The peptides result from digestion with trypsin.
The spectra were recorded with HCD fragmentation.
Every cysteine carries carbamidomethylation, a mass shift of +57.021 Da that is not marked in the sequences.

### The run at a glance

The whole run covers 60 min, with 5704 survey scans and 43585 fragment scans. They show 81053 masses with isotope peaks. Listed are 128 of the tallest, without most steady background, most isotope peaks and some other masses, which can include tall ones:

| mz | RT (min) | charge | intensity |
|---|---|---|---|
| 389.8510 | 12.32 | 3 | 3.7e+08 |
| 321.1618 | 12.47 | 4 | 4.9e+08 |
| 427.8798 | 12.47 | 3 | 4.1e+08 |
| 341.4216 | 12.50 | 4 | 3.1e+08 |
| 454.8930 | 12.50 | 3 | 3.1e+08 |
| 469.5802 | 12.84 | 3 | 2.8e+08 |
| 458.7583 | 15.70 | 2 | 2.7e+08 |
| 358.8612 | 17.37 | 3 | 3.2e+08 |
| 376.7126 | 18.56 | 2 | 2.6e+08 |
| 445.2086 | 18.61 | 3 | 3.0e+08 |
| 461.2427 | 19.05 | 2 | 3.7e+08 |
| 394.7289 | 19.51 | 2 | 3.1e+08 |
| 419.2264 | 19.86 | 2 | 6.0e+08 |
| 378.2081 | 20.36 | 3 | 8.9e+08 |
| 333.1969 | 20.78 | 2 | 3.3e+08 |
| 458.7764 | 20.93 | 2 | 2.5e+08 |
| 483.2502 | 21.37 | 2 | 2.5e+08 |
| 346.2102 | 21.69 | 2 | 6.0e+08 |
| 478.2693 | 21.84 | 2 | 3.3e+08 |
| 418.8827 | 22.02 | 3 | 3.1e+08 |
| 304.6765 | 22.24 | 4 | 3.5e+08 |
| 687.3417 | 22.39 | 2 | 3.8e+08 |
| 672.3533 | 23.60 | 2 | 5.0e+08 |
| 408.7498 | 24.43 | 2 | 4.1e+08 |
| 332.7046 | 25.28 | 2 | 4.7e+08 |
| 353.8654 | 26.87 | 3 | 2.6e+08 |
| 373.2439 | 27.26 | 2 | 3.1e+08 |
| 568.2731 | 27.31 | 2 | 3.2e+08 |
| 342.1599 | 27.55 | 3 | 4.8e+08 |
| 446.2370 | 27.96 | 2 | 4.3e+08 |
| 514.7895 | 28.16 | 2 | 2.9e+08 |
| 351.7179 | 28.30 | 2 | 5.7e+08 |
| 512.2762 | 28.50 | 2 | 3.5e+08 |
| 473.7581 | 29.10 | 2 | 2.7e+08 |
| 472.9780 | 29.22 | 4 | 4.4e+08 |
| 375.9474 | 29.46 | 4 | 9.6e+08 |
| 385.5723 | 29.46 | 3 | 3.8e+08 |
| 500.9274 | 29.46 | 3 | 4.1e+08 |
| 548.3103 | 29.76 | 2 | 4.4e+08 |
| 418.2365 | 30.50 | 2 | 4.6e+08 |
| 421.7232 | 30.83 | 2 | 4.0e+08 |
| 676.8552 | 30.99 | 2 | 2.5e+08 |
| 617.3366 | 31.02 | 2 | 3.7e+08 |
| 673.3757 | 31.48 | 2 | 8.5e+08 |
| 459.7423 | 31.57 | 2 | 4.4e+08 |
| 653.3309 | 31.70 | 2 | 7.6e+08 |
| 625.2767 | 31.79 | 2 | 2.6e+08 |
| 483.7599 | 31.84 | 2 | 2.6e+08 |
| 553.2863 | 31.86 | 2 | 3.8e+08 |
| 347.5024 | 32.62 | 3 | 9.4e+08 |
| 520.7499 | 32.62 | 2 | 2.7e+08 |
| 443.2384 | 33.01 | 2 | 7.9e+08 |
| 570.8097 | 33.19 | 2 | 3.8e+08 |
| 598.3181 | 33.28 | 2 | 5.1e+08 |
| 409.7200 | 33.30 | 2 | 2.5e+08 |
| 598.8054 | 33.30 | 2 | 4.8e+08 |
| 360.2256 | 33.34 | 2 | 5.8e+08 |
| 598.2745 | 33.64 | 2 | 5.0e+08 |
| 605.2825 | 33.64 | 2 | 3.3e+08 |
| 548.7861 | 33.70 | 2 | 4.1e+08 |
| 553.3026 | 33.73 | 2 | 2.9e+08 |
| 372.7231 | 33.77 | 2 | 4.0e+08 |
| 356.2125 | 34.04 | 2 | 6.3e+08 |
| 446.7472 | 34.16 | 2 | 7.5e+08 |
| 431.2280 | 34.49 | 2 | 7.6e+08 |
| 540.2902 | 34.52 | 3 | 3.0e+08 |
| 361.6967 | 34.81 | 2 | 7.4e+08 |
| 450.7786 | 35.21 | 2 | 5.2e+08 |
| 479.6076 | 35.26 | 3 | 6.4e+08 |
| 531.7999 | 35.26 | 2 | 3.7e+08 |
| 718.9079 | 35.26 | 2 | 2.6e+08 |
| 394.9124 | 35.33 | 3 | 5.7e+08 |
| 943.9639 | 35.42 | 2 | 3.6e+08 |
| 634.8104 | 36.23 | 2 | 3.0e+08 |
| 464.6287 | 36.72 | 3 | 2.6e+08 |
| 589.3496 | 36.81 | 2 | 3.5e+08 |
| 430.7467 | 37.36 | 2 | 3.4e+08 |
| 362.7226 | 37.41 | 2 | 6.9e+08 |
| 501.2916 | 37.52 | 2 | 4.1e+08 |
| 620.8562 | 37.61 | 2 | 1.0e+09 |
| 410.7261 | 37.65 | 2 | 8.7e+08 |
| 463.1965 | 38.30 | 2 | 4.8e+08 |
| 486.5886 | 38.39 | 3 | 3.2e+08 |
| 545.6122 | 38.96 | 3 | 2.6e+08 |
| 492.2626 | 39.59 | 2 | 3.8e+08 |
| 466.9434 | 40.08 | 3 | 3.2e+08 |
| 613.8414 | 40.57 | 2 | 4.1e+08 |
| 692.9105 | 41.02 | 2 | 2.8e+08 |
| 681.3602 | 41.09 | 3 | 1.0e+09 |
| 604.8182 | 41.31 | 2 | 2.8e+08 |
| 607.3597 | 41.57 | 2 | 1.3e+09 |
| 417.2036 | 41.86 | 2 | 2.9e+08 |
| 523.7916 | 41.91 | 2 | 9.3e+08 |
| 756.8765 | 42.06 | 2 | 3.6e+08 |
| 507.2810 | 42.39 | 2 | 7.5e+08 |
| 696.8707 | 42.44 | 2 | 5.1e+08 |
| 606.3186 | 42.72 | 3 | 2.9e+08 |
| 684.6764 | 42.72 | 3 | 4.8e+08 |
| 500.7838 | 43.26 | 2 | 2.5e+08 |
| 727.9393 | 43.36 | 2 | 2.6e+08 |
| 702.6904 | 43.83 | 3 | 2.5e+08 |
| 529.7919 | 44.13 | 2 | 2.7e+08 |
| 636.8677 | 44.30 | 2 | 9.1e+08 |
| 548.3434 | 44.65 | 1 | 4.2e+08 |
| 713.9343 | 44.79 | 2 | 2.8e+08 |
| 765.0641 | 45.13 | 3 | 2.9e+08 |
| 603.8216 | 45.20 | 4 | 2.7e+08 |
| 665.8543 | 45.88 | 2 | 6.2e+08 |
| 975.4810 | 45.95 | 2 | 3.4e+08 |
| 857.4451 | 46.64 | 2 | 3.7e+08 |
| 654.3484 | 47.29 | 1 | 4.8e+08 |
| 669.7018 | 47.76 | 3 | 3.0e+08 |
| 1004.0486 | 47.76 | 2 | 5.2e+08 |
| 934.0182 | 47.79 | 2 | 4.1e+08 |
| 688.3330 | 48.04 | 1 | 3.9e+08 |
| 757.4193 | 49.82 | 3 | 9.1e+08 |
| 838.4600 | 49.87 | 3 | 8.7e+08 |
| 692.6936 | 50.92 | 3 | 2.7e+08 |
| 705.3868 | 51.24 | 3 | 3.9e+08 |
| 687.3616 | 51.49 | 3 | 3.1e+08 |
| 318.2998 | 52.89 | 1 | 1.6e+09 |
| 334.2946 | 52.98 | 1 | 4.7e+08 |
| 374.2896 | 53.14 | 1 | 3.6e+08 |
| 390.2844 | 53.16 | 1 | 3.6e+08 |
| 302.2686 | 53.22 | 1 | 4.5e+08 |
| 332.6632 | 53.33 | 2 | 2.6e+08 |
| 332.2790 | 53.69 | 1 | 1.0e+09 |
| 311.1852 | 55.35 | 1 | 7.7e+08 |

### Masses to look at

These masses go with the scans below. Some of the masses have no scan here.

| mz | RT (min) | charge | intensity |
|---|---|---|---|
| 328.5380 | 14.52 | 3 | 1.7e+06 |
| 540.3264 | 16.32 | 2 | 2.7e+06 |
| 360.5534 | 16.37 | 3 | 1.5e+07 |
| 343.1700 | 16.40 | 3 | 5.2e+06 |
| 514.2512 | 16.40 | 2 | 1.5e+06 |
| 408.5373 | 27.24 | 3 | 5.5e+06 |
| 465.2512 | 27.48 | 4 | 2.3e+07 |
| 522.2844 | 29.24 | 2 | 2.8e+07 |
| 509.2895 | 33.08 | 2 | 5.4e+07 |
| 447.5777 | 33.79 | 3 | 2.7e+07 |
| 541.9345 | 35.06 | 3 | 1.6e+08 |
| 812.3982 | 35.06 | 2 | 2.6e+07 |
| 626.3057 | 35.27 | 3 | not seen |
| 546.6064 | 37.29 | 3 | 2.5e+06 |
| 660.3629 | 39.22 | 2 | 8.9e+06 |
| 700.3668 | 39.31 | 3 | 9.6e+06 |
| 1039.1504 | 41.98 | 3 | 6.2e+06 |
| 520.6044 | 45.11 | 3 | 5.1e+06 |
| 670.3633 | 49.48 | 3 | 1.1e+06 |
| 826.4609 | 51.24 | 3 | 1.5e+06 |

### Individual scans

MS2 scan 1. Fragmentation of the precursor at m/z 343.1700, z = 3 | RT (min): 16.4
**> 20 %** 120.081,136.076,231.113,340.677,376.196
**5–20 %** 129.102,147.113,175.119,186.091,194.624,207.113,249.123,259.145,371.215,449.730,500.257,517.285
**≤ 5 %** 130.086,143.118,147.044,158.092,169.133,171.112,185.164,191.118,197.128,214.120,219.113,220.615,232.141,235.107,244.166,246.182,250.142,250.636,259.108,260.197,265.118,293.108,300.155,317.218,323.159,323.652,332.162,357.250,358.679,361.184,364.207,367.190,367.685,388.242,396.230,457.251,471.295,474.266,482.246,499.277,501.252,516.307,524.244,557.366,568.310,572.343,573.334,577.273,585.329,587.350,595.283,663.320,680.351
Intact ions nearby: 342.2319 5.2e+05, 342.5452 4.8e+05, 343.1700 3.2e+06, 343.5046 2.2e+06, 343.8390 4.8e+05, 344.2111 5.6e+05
Potential peptides:
  EFAYEGRR (very likely)
Marked peaks:
m/z 120.081: F immonium
m/z 136.076: Y immonium
m/z 158.092: y1-NH3
m/z 175.119: y1
m/z 191.118: internal FA-CO
m/z 194.624: y3²⁺
m/z 207.113: internal AY-CO
m/z 219.113: internal FA
m/z 235.107: internal AY
m/z 249.123: a2
m/z 250.142: y4-H2O²⁺
m/z 259.108: b2-H2O
m/z 259.145: y4²⁺
m/z 300.155: y7³⁺
m/z 332.162: y5-NH3²⁺
m/z 340.677: y5²⁺
m/z 367.190: y6-H2O²⁺
m/z 367.685: y6-NH3²⁺
m/z 371.215: y3-NH3
m/z 376.196: y6²⁺
m/z 388.242: y3
m/z 449.730: y7²⁺
m/z 499.277: y4-H2O
m/z 500.257: y4-NH3
m/z 517.285: y4
m/z 663.320: y5-NH3
m/z 680.351: y5

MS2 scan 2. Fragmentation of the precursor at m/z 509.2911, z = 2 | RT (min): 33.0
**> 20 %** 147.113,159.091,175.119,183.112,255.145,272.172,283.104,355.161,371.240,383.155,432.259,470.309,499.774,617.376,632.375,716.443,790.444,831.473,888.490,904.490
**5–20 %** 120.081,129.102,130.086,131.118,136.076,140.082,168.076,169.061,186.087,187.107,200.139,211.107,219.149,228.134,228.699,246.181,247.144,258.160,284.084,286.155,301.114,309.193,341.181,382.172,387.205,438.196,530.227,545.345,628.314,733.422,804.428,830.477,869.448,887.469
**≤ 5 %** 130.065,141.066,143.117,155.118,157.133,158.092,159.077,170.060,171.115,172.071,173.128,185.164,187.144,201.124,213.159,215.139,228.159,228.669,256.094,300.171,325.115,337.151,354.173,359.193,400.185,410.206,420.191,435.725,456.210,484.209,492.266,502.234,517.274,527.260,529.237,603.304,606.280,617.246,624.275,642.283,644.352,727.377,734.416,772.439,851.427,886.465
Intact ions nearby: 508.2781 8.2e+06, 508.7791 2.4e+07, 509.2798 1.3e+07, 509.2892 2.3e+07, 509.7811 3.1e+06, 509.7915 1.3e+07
Potential peptides:
  LNGTSIWVK (near certain)
Marked peaks:
m/z 129.102: y1-H2O
m/z 130.086: y1-NH3
m/z 147.113: y1
m/z 159.091: W immonium
m/z 200.139: a2
m/z 211.107: b2-NH3
m/z 228.134: b2
m/z 246.181: y2
m/z 359.193: internal GTSI
m/z 387.205: internal SIW
m/z 432.259: y3
m/z 456.210: b5-NH3
m/z 545.345: y4
m/z 632.375: y5
m/z 733.422: y6
m/z 772.439: y7-H2O
m/z 790.444: y7
m/z 904.490: y8

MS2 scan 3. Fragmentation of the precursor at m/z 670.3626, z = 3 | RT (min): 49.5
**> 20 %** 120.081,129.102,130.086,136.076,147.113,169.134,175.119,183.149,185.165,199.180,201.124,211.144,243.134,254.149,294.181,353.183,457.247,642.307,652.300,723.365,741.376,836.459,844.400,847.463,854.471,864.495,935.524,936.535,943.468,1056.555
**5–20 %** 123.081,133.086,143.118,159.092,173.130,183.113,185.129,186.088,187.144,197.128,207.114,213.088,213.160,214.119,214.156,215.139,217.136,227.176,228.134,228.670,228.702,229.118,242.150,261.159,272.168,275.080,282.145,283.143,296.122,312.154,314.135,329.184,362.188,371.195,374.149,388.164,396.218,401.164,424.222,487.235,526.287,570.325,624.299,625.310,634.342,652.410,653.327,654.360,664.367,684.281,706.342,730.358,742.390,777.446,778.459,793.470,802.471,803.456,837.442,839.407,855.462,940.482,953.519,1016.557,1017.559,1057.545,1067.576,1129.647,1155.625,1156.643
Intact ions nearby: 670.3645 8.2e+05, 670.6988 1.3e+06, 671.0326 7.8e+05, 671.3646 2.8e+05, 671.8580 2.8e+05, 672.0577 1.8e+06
Potential peptides:
  QLSPDTVLVLVNCIYFK (near certain)
Marked peaks:
m/z 120.081: F immonium
m/z 129.102: y1-H2O
m/z 130.086: y1-NH3
m/z 136.076: Y immonium
m/z 147.113: y1
m/z 173.130: internal LS-CO
m/z 183.113: internal LS-H2O
m/z 185.165: internal VL-CO
m/z 201.124: internal LS
m/z 213.088: internal PD
m/z 213.160: internal VL
m/z 214.119: internal VN
m/z 214.156: a2
m/z 242.150: b2
m/z 275.080: internal NC
m/z 294.181: y2
m/z 296.122: internal PDT-H2O
m/z 312.154: b3-NH3
m/z 314.135: internal PDT
m/z 329.184: b3
m/z 374.149: internal VNC
m/z 388.164: internal NCI
m/z 401.164: internal SPDT
m/z 424.222: internal IYF
m/z 457.247: y3
m/z 487.235: internal LVNC
m/z 526.287: internal PDTVL
m/z 570.325: y4
m/z 624.299: b6-H2O
m/z 642.307: b6
m/z 664.367: p-H2O³⁺
m/z 723.365: b7-H2O
m/z 730.358: y5
m/z 741.376: b7
m/z 836.459: b8-H2O
m/z 837.442: b8-NH3
m/z 844.400: y6
m/z 854.471: b8
m/z 935.524: b9-H2O
m/z 943.468: y7
m/z 953.519: b9
m/z 1056.555: y8
m/z 1155.625: y9

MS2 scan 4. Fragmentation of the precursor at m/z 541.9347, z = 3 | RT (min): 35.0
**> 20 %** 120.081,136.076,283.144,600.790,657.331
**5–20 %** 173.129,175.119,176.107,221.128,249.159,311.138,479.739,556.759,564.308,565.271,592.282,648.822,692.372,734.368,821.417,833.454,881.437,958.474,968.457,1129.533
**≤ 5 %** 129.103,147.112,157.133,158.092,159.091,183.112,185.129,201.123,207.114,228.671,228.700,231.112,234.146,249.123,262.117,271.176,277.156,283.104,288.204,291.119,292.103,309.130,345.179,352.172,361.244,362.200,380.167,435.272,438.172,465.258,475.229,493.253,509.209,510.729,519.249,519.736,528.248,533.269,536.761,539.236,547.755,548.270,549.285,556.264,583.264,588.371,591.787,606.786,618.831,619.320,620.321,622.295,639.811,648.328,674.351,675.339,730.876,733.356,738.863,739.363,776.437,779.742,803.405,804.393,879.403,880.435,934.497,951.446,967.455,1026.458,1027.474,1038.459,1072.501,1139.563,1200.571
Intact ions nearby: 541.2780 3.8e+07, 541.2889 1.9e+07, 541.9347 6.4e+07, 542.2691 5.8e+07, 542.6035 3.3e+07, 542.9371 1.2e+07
Potential peptides:
  FYLAGNHEQEFLR (near certain)
Marked peaks:
m/z 120.081: F immonium
m/z 136.076: Y immonium
m/z 157.133: internal LA-CO
m/z 158.092: y1-NH3
m/z 175.119: y1
m/z 185.129: internal LA
m/z 249.159: internal YL-CO
m/z 271.176: y2-NH3
m/z 277.156: internal YL
m/z 283.144: a2
m/z 288.204: y2
m/z 309.130: internal GNH
m/z 311.138: b2
m/z 380.167: internal AGNH
m/z 435.272: y3
m/z 438.172: internal GNHE
m/z 479.739: y7²⁺
m/z 509.209: internal NHEQ
m/z 528.248: y8-NH3²⁺
m/z 536.761: y8²⁺
m/z 556.264: y9-H2O²⁺
m/z 556.759: y9-NH3²⁺
m/z 564.308: y4
m/z 565.271: y9²⁺
m/z 591.787: y10-H2O²⁺
m/z 592.282: y10-NH3²⁺
m/z 600.790: y10²⁺
m/z 648.328: y11-H2O²⁺
m/z 648.822: y11-NH3²⁺
m/z 657.331: y11²⁺
m/z 675.339: y5-NH3
m/z 692.372: y5
m/z 738.863: y12²⁺
m/z 739.363: y12²⁺ iso1
m/z 803.405: y6-H2O
m/z 804.393: y6-NH3
m/z 821.417: y6
m/z 958.474: y7
m/z 1129.533: y9
m/z 1200.571: y10

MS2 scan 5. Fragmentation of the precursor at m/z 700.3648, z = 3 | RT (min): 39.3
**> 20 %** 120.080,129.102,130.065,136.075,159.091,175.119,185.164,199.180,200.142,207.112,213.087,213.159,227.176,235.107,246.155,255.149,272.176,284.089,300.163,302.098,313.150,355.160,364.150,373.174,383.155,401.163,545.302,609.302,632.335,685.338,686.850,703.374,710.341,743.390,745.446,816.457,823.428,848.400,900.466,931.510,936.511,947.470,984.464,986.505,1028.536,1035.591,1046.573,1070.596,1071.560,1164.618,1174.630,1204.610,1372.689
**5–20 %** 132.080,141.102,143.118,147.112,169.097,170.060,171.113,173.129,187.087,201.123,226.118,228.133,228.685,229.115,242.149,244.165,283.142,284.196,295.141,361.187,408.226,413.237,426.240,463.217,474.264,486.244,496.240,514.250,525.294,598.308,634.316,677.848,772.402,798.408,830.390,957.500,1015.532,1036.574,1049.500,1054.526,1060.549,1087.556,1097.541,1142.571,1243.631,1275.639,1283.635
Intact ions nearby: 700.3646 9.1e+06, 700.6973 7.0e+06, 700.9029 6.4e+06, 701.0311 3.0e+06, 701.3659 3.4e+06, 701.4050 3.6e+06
Potential peptides:
  WLGELKETNPDLASAIDAR (near certain)
Marked peaks:
m/z 159.091: W immonium
m/z 175.119: y1
m/z 246.155: y2
m/z 272.176: a2
m/z 295.141: internal TNP-H2O
m/z 313.150: internal TNP
m/z 361.187: y3
m/z 413.237: internal LGEL
m/z 474.264: y4
m/z 486.244: b4
m/z 545.302: y5
m/z 632.335: y6
m/z 686.850: y13²⁺
m/z 703.374: y7
m/z 798.408: y15-H2O²⁺
m/z 816.457: y8
m/z 900.466: y17²⁺
m/z 957.500: b8
m/z 1028.536: y10
m/z 1054.526: b9-NH3
m/z 1071.560: b9
m/z 1142.571: y11
m/z 1243.631: y12
m/z 1283.635: b11
m/z 1372.689: y13

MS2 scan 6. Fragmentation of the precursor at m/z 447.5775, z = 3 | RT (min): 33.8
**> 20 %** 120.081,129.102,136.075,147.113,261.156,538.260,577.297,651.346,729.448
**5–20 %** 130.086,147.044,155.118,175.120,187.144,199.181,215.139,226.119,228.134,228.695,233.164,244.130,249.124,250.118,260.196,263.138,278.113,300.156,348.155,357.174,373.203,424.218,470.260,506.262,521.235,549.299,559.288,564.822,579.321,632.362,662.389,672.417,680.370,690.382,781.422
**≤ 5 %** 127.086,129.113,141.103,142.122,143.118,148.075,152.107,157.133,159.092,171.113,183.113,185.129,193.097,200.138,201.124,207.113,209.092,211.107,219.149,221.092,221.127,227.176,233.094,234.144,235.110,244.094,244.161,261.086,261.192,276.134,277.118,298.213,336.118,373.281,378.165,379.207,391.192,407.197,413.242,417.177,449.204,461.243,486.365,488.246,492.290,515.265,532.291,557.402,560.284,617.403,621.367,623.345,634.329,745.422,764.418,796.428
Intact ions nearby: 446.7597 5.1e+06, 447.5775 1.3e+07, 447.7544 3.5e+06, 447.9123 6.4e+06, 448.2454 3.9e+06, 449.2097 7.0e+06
Potential peptides:
  KTFEALLNYNK (near certain)
Marked peaks:
m/z 120.081: F immonium
m/z 129.102: y1-H2O
m/z 130.086: y1-NH3
m/z 136.075: Y immonium
m/z 147.113: y1
m/z 157.133: internal AL-CO
m/z 185.129: internal AL
m/z 199.181: internal LL-CO
m/z 200.138: internal LN-CO
m/z 221.127: internal TF-CO
m/z 227.176: internal LL
m/z 228.134: internal LN
m/z 244.130: y2-NH3
m/z 249.124: internal TF
m/z 250.118: internal NY-CO
m/z 261.156: y2
m/z 277.118: internal FE
m/z 278.113: internal NY
m/z 298.213: internal ALL
m/z 348.155: internal FEA
m/z 378.165: internal TFE
m/z 407.197: y3-NH3
m/z 424.218: y3
m/z 449.204: internal TFEA
m/z 461.243: internal FEAL
m/z 488.246: b4-H2O
m/z 506.262: b4
m/z 521.235: y4-NH3
m/z 538.260: y4
m/z 549.299: a5
m/z 559.288: b5-H2O
m/z 577.297: b5
m/z 651.346: y5
m/z 662.389: a6
m/z 690.382: b6

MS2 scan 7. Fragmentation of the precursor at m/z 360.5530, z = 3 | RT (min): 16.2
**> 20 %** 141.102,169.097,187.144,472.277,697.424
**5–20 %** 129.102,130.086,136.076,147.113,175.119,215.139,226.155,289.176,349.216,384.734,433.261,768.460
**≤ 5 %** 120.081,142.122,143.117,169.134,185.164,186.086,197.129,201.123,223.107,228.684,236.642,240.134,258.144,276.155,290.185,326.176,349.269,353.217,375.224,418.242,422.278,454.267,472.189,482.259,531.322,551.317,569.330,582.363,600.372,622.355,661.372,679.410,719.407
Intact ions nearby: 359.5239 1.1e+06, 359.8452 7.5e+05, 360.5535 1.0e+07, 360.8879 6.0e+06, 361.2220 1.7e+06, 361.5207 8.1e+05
Potential peptides:
  TIPAPKPVEK (near certain)
Marked peaks:
m/z 129.102: y1-H2O
m/z 130.086: y1-NH3
m/z 141.102: internal PA-CO
m/z 147.113: y1
m/z 169.097: internal PA
m/z 187.144: a2
m/z 197.129: b2-H2O
m/z 215.139: b2
m/z 226.155: internal PK
m/z 236.642: y4²⁺
m/z 258.144: y2-H2O
m/z 276.155: y2
m/z 289.176: y8³⁺
m/z 349.216: y6²⁺
m/z 353.217: b7²⁺
m/z 375.224: y3
m/z 384.734: y7²⁺
m/z 422.278: internal PKPV
m/z 433.261: y8²⁺
m/z 454.267: y4-H2O
m/z 472.277: y4
m/z 551.317: internal PKPVE
m/z 582.363: y5-H2O
m/z 600.372: y5
m/z 679.410: y6-H2O
m/z 697.424: y6
m/z 768.460: y7

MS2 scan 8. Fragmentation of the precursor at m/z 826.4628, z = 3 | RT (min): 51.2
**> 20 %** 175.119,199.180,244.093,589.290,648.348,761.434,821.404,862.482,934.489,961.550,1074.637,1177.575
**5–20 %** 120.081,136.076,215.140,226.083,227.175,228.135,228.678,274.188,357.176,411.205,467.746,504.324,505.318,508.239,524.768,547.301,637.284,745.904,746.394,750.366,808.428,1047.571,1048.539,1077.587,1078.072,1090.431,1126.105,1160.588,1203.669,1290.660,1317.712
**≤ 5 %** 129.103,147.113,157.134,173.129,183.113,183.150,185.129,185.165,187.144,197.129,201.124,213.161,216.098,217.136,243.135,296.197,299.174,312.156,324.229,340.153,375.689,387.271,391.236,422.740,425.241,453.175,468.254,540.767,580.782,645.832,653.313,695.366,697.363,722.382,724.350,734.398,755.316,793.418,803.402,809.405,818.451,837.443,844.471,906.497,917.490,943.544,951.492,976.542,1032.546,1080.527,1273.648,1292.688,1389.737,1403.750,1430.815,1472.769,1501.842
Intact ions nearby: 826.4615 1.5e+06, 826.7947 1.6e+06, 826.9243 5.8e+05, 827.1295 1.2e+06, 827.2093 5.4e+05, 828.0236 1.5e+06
Potential peptides:
  LLPPPSEELALNELVTLTCLVR (near certain)
Marked peaks:
m/z 157.134: internal LA-CO
m/z 173.129: internal VT-CO
m/z 175.119: y1
m/z 183.113: internal VT-H2O
m/z 185.129: internal LA
m/z 185.165: internal LV-CO
m/z 187.144: internal TL-CO
m/z 197.129: internal TL-H2O
m/z 199.180: a2
m/z 201.124: internal VT
m/z 213.161: internal LV
m/z 215.140: internal TL
m/z 216.098: internal NE-CO
m/z 226.083: internal NE-H2O
m/z 227.175: b2
m/z 228.135: internal LN
m/z 243.135: internal EL
m/z 244.093: internal NE
m/z 274.188: y2
m/z 299.174: internal ALN
m/z 324.229: b3
m/z 357.176: internal LNE
m/z 387.271: y3
m/z 422.740: y7-H2O²⁺
m/z 508.239: internal PPPSE
m/z 547.301: y4
m/z 637.284: internal PPPSEE
m/z 648.348: y5
m/z 653.313: internal PPSEEL
m/z 761.434: y6
m/z 844.471: y7-H2O
m/z 862.482: y7
m/z 943.544: y8-H2O
m/z 961.550: y8
m/z 976.542: b9
m/z 1047.571: b10
m/z 1074.637: y9
m/z 1077.587: y19²⁺
m/z 1126.105: y20²⁺
m/z 1203.669: y10
m/z 1317.712: y11
m/z 1403.750: b13
m/z 1430.815: y12
m/z 1501.842: y13

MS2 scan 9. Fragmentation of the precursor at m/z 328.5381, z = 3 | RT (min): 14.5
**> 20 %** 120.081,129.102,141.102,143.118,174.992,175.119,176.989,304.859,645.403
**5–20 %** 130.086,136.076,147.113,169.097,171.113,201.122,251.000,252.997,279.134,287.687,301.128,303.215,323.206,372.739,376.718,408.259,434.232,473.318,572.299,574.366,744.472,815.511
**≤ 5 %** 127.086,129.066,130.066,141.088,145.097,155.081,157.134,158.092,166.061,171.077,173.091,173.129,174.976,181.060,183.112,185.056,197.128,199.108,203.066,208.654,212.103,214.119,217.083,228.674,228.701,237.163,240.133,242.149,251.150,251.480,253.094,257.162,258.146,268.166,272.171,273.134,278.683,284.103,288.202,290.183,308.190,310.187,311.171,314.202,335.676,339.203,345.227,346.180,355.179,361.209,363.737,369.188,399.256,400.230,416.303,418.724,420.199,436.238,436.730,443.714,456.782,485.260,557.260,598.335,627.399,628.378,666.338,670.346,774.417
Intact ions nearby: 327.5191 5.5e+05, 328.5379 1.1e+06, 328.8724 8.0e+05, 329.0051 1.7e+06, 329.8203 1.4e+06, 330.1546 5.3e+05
Potential peptides:
  APAVATGIKR (near certain)
Marked peaks:
m/z 141.102: a2
m/z 158.092: y1-NH3
m/z 169.097: b2
m/z 175.119: y1
m/z 208.654: y3²⁺
m/z 237.163: y4²⁺
m/z 240.133: b3
m/z 242.149: internal AVA
m/z 268.166: internal PAV
m/z 278.683: y5-H2O²⁺
m/z 287.687: y5²⁺
m/z 303.215: y2
m/z 304.859: y9³⁺
m/z 314.202: y6-H2O²⁺
m/z 323.206: y6²⁺
m/z 339.203: b4
m/z 363.737: y7-H2O²⁺
m/z 372.739: y7²⁺
m/z 399.256: y8-H2O²⁺
m/z 408.259: y8²⁺
m/z 416.303: y3
m/z 456.782: y9²⁺
m/z 473.318: y4
m/z 574.366: y5
m/z 627.399: y6-H2O
m/z 628.378: y6-NH3
m/z 645.403: y6
m/z 744.472: y7
m/z 815.511: y8

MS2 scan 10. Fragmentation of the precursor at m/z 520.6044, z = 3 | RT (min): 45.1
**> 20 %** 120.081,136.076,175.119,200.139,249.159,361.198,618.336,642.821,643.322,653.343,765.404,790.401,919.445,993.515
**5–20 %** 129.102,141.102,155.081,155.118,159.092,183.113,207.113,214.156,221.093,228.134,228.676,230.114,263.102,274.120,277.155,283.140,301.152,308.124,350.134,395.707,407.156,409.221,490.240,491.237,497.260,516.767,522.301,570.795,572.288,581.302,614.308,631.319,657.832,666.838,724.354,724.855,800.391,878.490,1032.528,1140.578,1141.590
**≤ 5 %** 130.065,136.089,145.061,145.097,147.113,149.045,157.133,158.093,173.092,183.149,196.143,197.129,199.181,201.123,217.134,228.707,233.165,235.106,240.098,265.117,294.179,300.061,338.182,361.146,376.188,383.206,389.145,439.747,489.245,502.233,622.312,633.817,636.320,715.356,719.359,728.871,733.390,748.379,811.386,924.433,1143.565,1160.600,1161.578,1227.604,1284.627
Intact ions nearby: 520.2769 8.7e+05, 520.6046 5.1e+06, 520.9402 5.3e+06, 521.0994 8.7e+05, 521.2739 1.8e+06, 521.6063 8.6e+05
Potential peptides:
  NIATQIEHMIAYR (near certain)
Marked peaks:
m/z 136.076: Y immonium
m/z 158.093: y1-NH3
m/z 175.119: y1
m/z 200.139: a2
m/z 228.134: b2
m/z 283.140: internal ATQ-H2O
m/z 301.152: internal ATQ
m/z 338.182: y2
m/z 395.707: y6²⁺
m/z 409.221: y3
m/z 516.767: y8²⁺
m/z 522.301: y4
m/z 572.288: y9-NH3²⁺
m/z 622.312: y10-H2O²⁺
m/z 631.319: y10²⁺
m/z 636.320: y5-NH3
m/z 653.343: y5
m/z 657.832: y11-H2O²⁺
m/z 666.838: y11²⁺
m/z 790.401: y6
m/z 919.445: y7
m/z 1032.528: y8
m/z 1143.565: y9-NH3
Likely interfering peptide: LYGSFDIFKEWR [z=3] - b2 277.155, y2 361.198, y3 490.240, y4 618.336, y5 765.404, y6 878.490, y7 993.515, y8 1140.578

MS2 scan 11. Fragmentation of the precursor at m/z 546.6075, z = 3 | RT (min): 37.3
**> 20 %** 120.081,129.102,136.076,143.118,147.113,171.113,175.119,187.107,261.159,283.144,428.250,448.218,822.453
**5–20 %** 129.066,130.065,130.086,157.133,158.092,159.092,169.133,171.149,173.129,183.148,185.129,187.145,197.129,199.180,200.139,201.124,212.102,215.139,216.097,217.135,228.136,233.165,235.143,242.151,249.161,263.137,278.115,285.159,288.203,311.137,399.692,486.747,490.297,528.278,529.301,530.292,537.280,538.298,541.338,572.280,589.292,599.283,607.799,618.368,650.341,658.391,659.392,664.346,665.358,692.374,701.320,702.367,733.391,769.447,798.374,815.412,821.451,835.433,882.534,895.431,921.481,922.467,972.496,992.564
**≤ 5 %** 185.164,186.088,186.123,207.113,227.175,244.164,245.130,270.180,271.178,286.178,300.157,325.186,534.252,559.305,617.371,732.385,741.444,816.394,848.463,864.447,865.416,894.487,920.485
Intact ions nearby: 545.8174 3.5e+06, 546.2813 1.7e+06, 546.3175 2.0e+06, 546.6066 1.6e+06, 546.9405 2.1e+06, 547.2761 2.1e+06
Relative to scan 4, this peptide measures about 14.02 Da heavier. Recurring here: scan 4's b2, y1, y2 and y5. Moved by the same mass, divided by the ion's charge: scan 4's y6 to 835.433, y7 to 972.496, y7²⁺ to 486.747, y9²⁺ to 572.280, y10²⁺ to 607.799.
Potential peptides:
  FYLAGNHE(me)QEFLR (likely)
Marked peaks:
m/z 120.081: F immonium
m/z 136.076: Y immonium
m/z 158.092: y1-NH3
m/z 175.119: y1
m/z 242.151: internal LAG
m/z 271.178: y2-NH3
m/z 283.144: a2
m/z 288.203: y2
m/z 311.137: b2
m/z 486.747: y7²⁺
m/z 572.280: y9²⁺
m/z 599.283: y10-NH3²⁺
m/z 607.799: y10²⁺
m/z 664.346: y11²⁺
m/z 692.374: y5
m/z 835.433: y6
m/z 972.496: y7

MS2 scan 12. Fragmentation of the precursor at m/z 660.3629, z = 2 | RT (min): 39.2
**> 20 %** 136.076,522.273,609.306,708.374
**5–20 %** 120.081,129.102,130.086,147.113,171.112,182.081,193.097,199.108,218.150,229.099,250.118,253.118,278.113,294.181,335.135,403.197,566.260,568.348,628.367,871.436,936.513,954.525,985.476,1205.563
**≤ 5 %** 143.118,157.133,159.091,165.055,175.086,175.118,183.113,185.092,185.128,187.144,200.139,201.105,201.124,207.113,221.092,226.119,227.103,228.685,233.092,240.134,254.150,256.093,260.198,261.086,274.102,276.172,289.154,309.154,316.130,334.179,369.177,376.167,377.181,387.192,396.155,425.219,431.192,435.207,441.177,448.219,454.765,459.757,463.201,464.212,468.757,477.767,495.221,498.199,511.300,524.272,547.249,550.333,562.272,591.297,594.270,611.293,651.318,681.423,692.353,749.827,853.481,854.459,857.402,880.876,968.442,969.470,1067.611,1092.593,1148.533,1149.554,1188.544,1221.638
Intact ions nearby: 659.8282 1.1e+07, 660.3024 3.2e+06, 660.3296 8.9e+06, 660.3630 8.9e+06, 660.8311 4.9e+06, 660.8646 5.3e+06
Potential peptides:
  GDTIKLPAGTIAY (near certain)
Marked peaks:
m/z 136.076: Y immonium
m/z 182.081: y1
m/z 226.119: internal PAG
m/z 253.118: y2
m/z 256.093: b3-H2O
m/z 274.102: b3
m/z 369.177: b4-H2O
m/z 387.192: b4
m/z 468.757: b10-H2O²⁺
m/z 477.767: b10²⁺
m/z 524.272: y5
m/z 628.367: b6
m/z 853.481: b9
m/z 936.513: b10-H2O
m/z 954.525: b10
m/z 1067.611: b11

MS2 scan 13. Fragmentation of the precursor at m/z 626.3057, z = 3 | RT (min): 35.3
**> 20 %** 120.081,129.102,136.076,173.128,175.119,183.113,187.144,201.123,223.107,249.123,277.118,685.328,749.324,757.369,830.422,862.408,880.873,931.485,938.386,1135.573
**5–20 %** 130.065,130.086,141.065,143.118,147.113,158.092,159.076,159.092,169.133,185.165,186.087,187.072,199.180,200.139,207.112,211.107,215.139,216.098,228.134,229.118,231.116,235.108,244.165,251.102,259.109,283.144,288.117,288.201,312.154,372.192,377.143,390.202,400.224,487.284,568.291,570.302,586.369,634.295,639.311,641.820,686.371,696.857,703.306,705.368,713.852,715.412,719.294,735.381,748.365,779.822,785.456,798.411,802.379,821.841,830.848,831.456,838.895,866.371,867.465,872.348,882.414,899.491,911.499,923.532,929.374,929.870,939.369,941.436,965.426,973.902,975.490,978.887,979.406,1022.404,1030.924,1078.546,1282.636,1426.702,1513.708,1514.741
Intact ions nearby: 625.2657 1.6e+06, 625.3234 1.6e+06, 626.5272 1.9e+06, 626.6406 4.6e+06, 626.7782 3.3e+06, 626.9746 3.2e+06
Potential peptides:
  ISYSGSFGFTDEVSRPK (near certain)
Marked peaks:
m/z 120.081: F immonium
m/z 129.102: y1-H2O
m/z 130.086: y1-NH3
m/z 136.076: Y immonium
m/z 147.113: y1
m/z 173.128: a2
m/z 183.113: b2-H2O
m/z 201.123: b2
m/z 207.112: internal SF-CO
m/z 211.107: internal EV-H2O
m/z 223.107: internal SY-CO
m/z 229.118: internal EV
m/z 235.108: internal SF
m/z 244.165: y2
m/z 249.123: internal FT
m/z 251.102: internal SY
m/z 568.291: y10²⁺
m/z 586.369: y5
m/z 641.820: y11²⁺
m/z 685.328: y12²⁺
m/z 713.852: y13²⁺
m/z 715.412: y6
m/z 748.365: y14-H2O²⁺
m/z 757.369: y14²⁺
m/z 830.422: y7
m/z 838.895: y15²⁺
m/z 882.414: y16²⁺
m/z 931.485: y8
m/z 1078.546: y9
m/z 1135.573: y10
m/z 1282.636: y11
m/z 1426.702: y13
m/z 1513.708: y14

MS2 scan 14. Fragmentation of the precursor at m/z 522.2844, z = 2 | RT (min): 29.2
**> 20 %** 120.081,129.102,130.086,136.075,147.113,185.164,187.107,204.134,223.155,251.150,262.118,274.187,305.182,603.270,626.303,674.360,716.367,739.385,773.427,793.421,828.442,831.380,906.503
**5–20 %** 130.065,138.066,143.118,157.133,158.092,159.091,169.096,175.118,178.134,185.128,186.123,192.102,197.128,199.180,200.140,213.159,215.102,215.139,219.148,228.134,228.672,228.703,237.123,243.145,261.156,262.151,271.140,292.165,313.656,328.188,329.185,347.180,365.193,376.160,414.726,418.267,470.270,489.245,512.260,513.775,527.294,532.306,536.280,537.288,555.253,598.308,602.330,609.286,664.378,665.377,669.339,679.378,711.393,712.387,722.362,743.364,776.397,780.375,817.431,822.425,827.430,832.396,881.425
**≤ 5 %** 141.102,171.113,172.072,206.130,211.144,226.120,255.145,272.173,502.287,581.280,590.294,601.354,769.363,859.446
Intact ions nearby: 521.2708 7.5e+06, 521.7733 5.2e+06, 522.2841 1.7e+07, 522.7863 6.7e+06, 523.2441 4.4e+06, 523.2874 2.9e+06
Potential peptides:
  HLNFNITGK (near certain)
Marked peaks:
m/z 120.081: F immonium
m/z 129.102: y1-H2O
m/z 130.086: y1-NH3
m/z 147.113: y1
m/z 186.123: y2-H2O
m/z 187.107: y2-NH3
m/z 197.128: internal IT-H2O
m/z 200.140: internal LN-CO
m/z 204.134: y2
m/z 215.139: internal IT
m/z 223.155: a2
m/z 228.134: internal LN
m/z 251.150: b2
m/z 262.118: internal NF
m/z 305.182: y3
m/z 313.656: b5²⁺
m/z 347.180: b3-H2O
m/z 365.193: b3
m/z 376.160: internal NFN
m/z 418.267: y4
m/z 489.245: internal LNFN
m/z 512.260: b4
m/z 513.775: p-NH3²⁺
m/z 532.306: y5
m/z 598.308: a5
m/z 626.303: b5
m/z 679.378: y6
m/z 711.393: a6
m/z 722.362: b6-NH3
m/z 739.385: b6
m/z 776.397: y7-NH3
m/z 793.421: y7
m/z 822.425: b7-H2O
m/z 906.503: y8

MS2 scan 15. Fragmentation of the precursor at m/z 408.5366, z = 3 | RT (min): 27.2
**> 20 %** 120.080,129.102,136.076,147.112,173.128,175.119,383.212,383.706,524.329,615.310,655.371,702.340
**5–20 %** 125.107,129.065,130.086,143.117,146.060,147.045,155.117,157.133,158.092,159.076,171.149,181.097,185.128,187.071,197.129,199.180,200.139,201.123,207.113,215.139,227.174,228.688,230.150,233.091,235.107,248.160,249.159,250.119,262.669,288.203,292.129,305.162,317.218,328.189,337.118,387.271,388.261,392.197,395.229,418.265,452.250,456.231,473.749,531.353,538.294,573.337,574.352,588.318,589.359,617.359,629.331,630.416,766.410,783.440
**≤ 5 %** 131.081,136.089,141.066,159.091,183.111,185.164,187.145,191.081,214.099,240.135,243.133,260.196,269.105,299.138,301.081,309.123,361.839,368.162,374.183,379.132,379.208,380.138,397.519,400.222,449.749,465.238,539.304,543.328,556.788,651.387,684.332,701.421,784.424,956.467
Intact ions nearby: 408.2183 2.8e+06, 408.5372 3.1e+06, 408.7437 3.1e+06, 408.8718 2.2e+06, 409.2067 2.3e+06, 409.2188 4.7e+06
Potential peptides: no peptide assigned

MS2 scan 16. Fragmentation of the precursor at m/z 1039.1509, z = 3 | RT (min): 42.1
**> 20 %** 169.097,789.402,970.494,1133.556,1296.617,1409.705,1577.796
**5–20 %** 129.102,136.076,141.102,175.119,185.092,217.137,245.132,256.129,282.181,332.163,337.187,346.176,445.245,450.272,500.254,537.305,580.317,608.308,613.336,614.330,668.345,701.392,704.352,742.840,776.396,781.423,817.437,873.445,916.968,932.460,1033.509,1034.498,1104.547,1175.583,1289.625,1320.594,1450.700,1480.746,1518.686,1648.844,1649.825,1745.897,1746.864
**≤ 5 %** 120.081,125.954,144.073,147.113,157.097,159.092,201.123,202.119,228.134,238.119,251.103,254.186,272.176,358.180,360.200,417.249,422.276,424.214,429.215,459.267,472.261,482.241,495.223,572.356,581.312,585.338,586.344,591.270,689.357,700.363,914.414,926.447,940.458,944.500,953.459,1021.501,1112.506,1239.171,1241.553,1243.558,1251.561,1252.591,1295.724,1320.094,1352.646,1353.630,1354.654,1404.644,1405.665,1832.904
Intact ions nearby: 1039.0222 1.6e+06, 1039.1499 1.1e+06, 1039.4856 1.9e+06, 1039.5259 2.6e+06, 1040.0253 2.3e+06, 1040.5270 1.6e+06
Potential peptides: unidentified

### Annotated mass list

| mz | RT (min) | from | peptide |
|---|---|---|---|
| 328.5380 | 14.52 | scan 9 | APAVATGIKR |
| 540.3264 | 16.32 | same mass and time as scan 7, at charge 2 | TIPAPKPVEK |
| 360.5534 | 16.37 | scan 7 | TIPAPKPVEK |
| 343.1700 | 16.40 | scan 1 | EFAYEGRR |
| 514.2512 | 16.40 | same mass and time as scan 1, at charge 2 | EFAYEGRR |
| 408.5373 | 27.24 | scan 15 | unknown |
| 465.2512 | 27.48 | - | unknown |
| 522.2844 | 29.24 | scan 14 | HLNFNITGK |
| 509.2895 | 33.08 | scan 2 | LNGTSIWVK |
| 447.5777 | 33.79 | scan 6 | KTFEALLNYNK |
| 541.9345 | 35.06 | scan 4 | FYLAGNHEQEFLR |
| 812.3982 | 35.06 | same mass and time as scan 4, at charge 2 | FYLAGNHEQEFLR |
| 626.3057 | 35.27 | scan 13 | ISYSGSFGFTDEVSRPK |
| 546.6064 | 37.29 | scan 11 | FYLAGNHE(me)QEFLR (uncertain) |
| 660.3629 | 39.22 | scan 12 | GDTIKLPAGTIAY |
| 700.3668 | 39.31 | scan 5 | WLGELKETNPDLASAIDAR |
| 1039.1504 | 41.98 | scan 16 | unknown |
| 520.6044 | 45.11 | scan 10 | NIATQIEHMIAYR |
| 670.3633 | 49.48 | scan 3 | QLSPDTVLVLVNCIYFK |
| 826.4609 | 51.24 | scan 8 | LLPPPSEELALNELVTLTCLVR |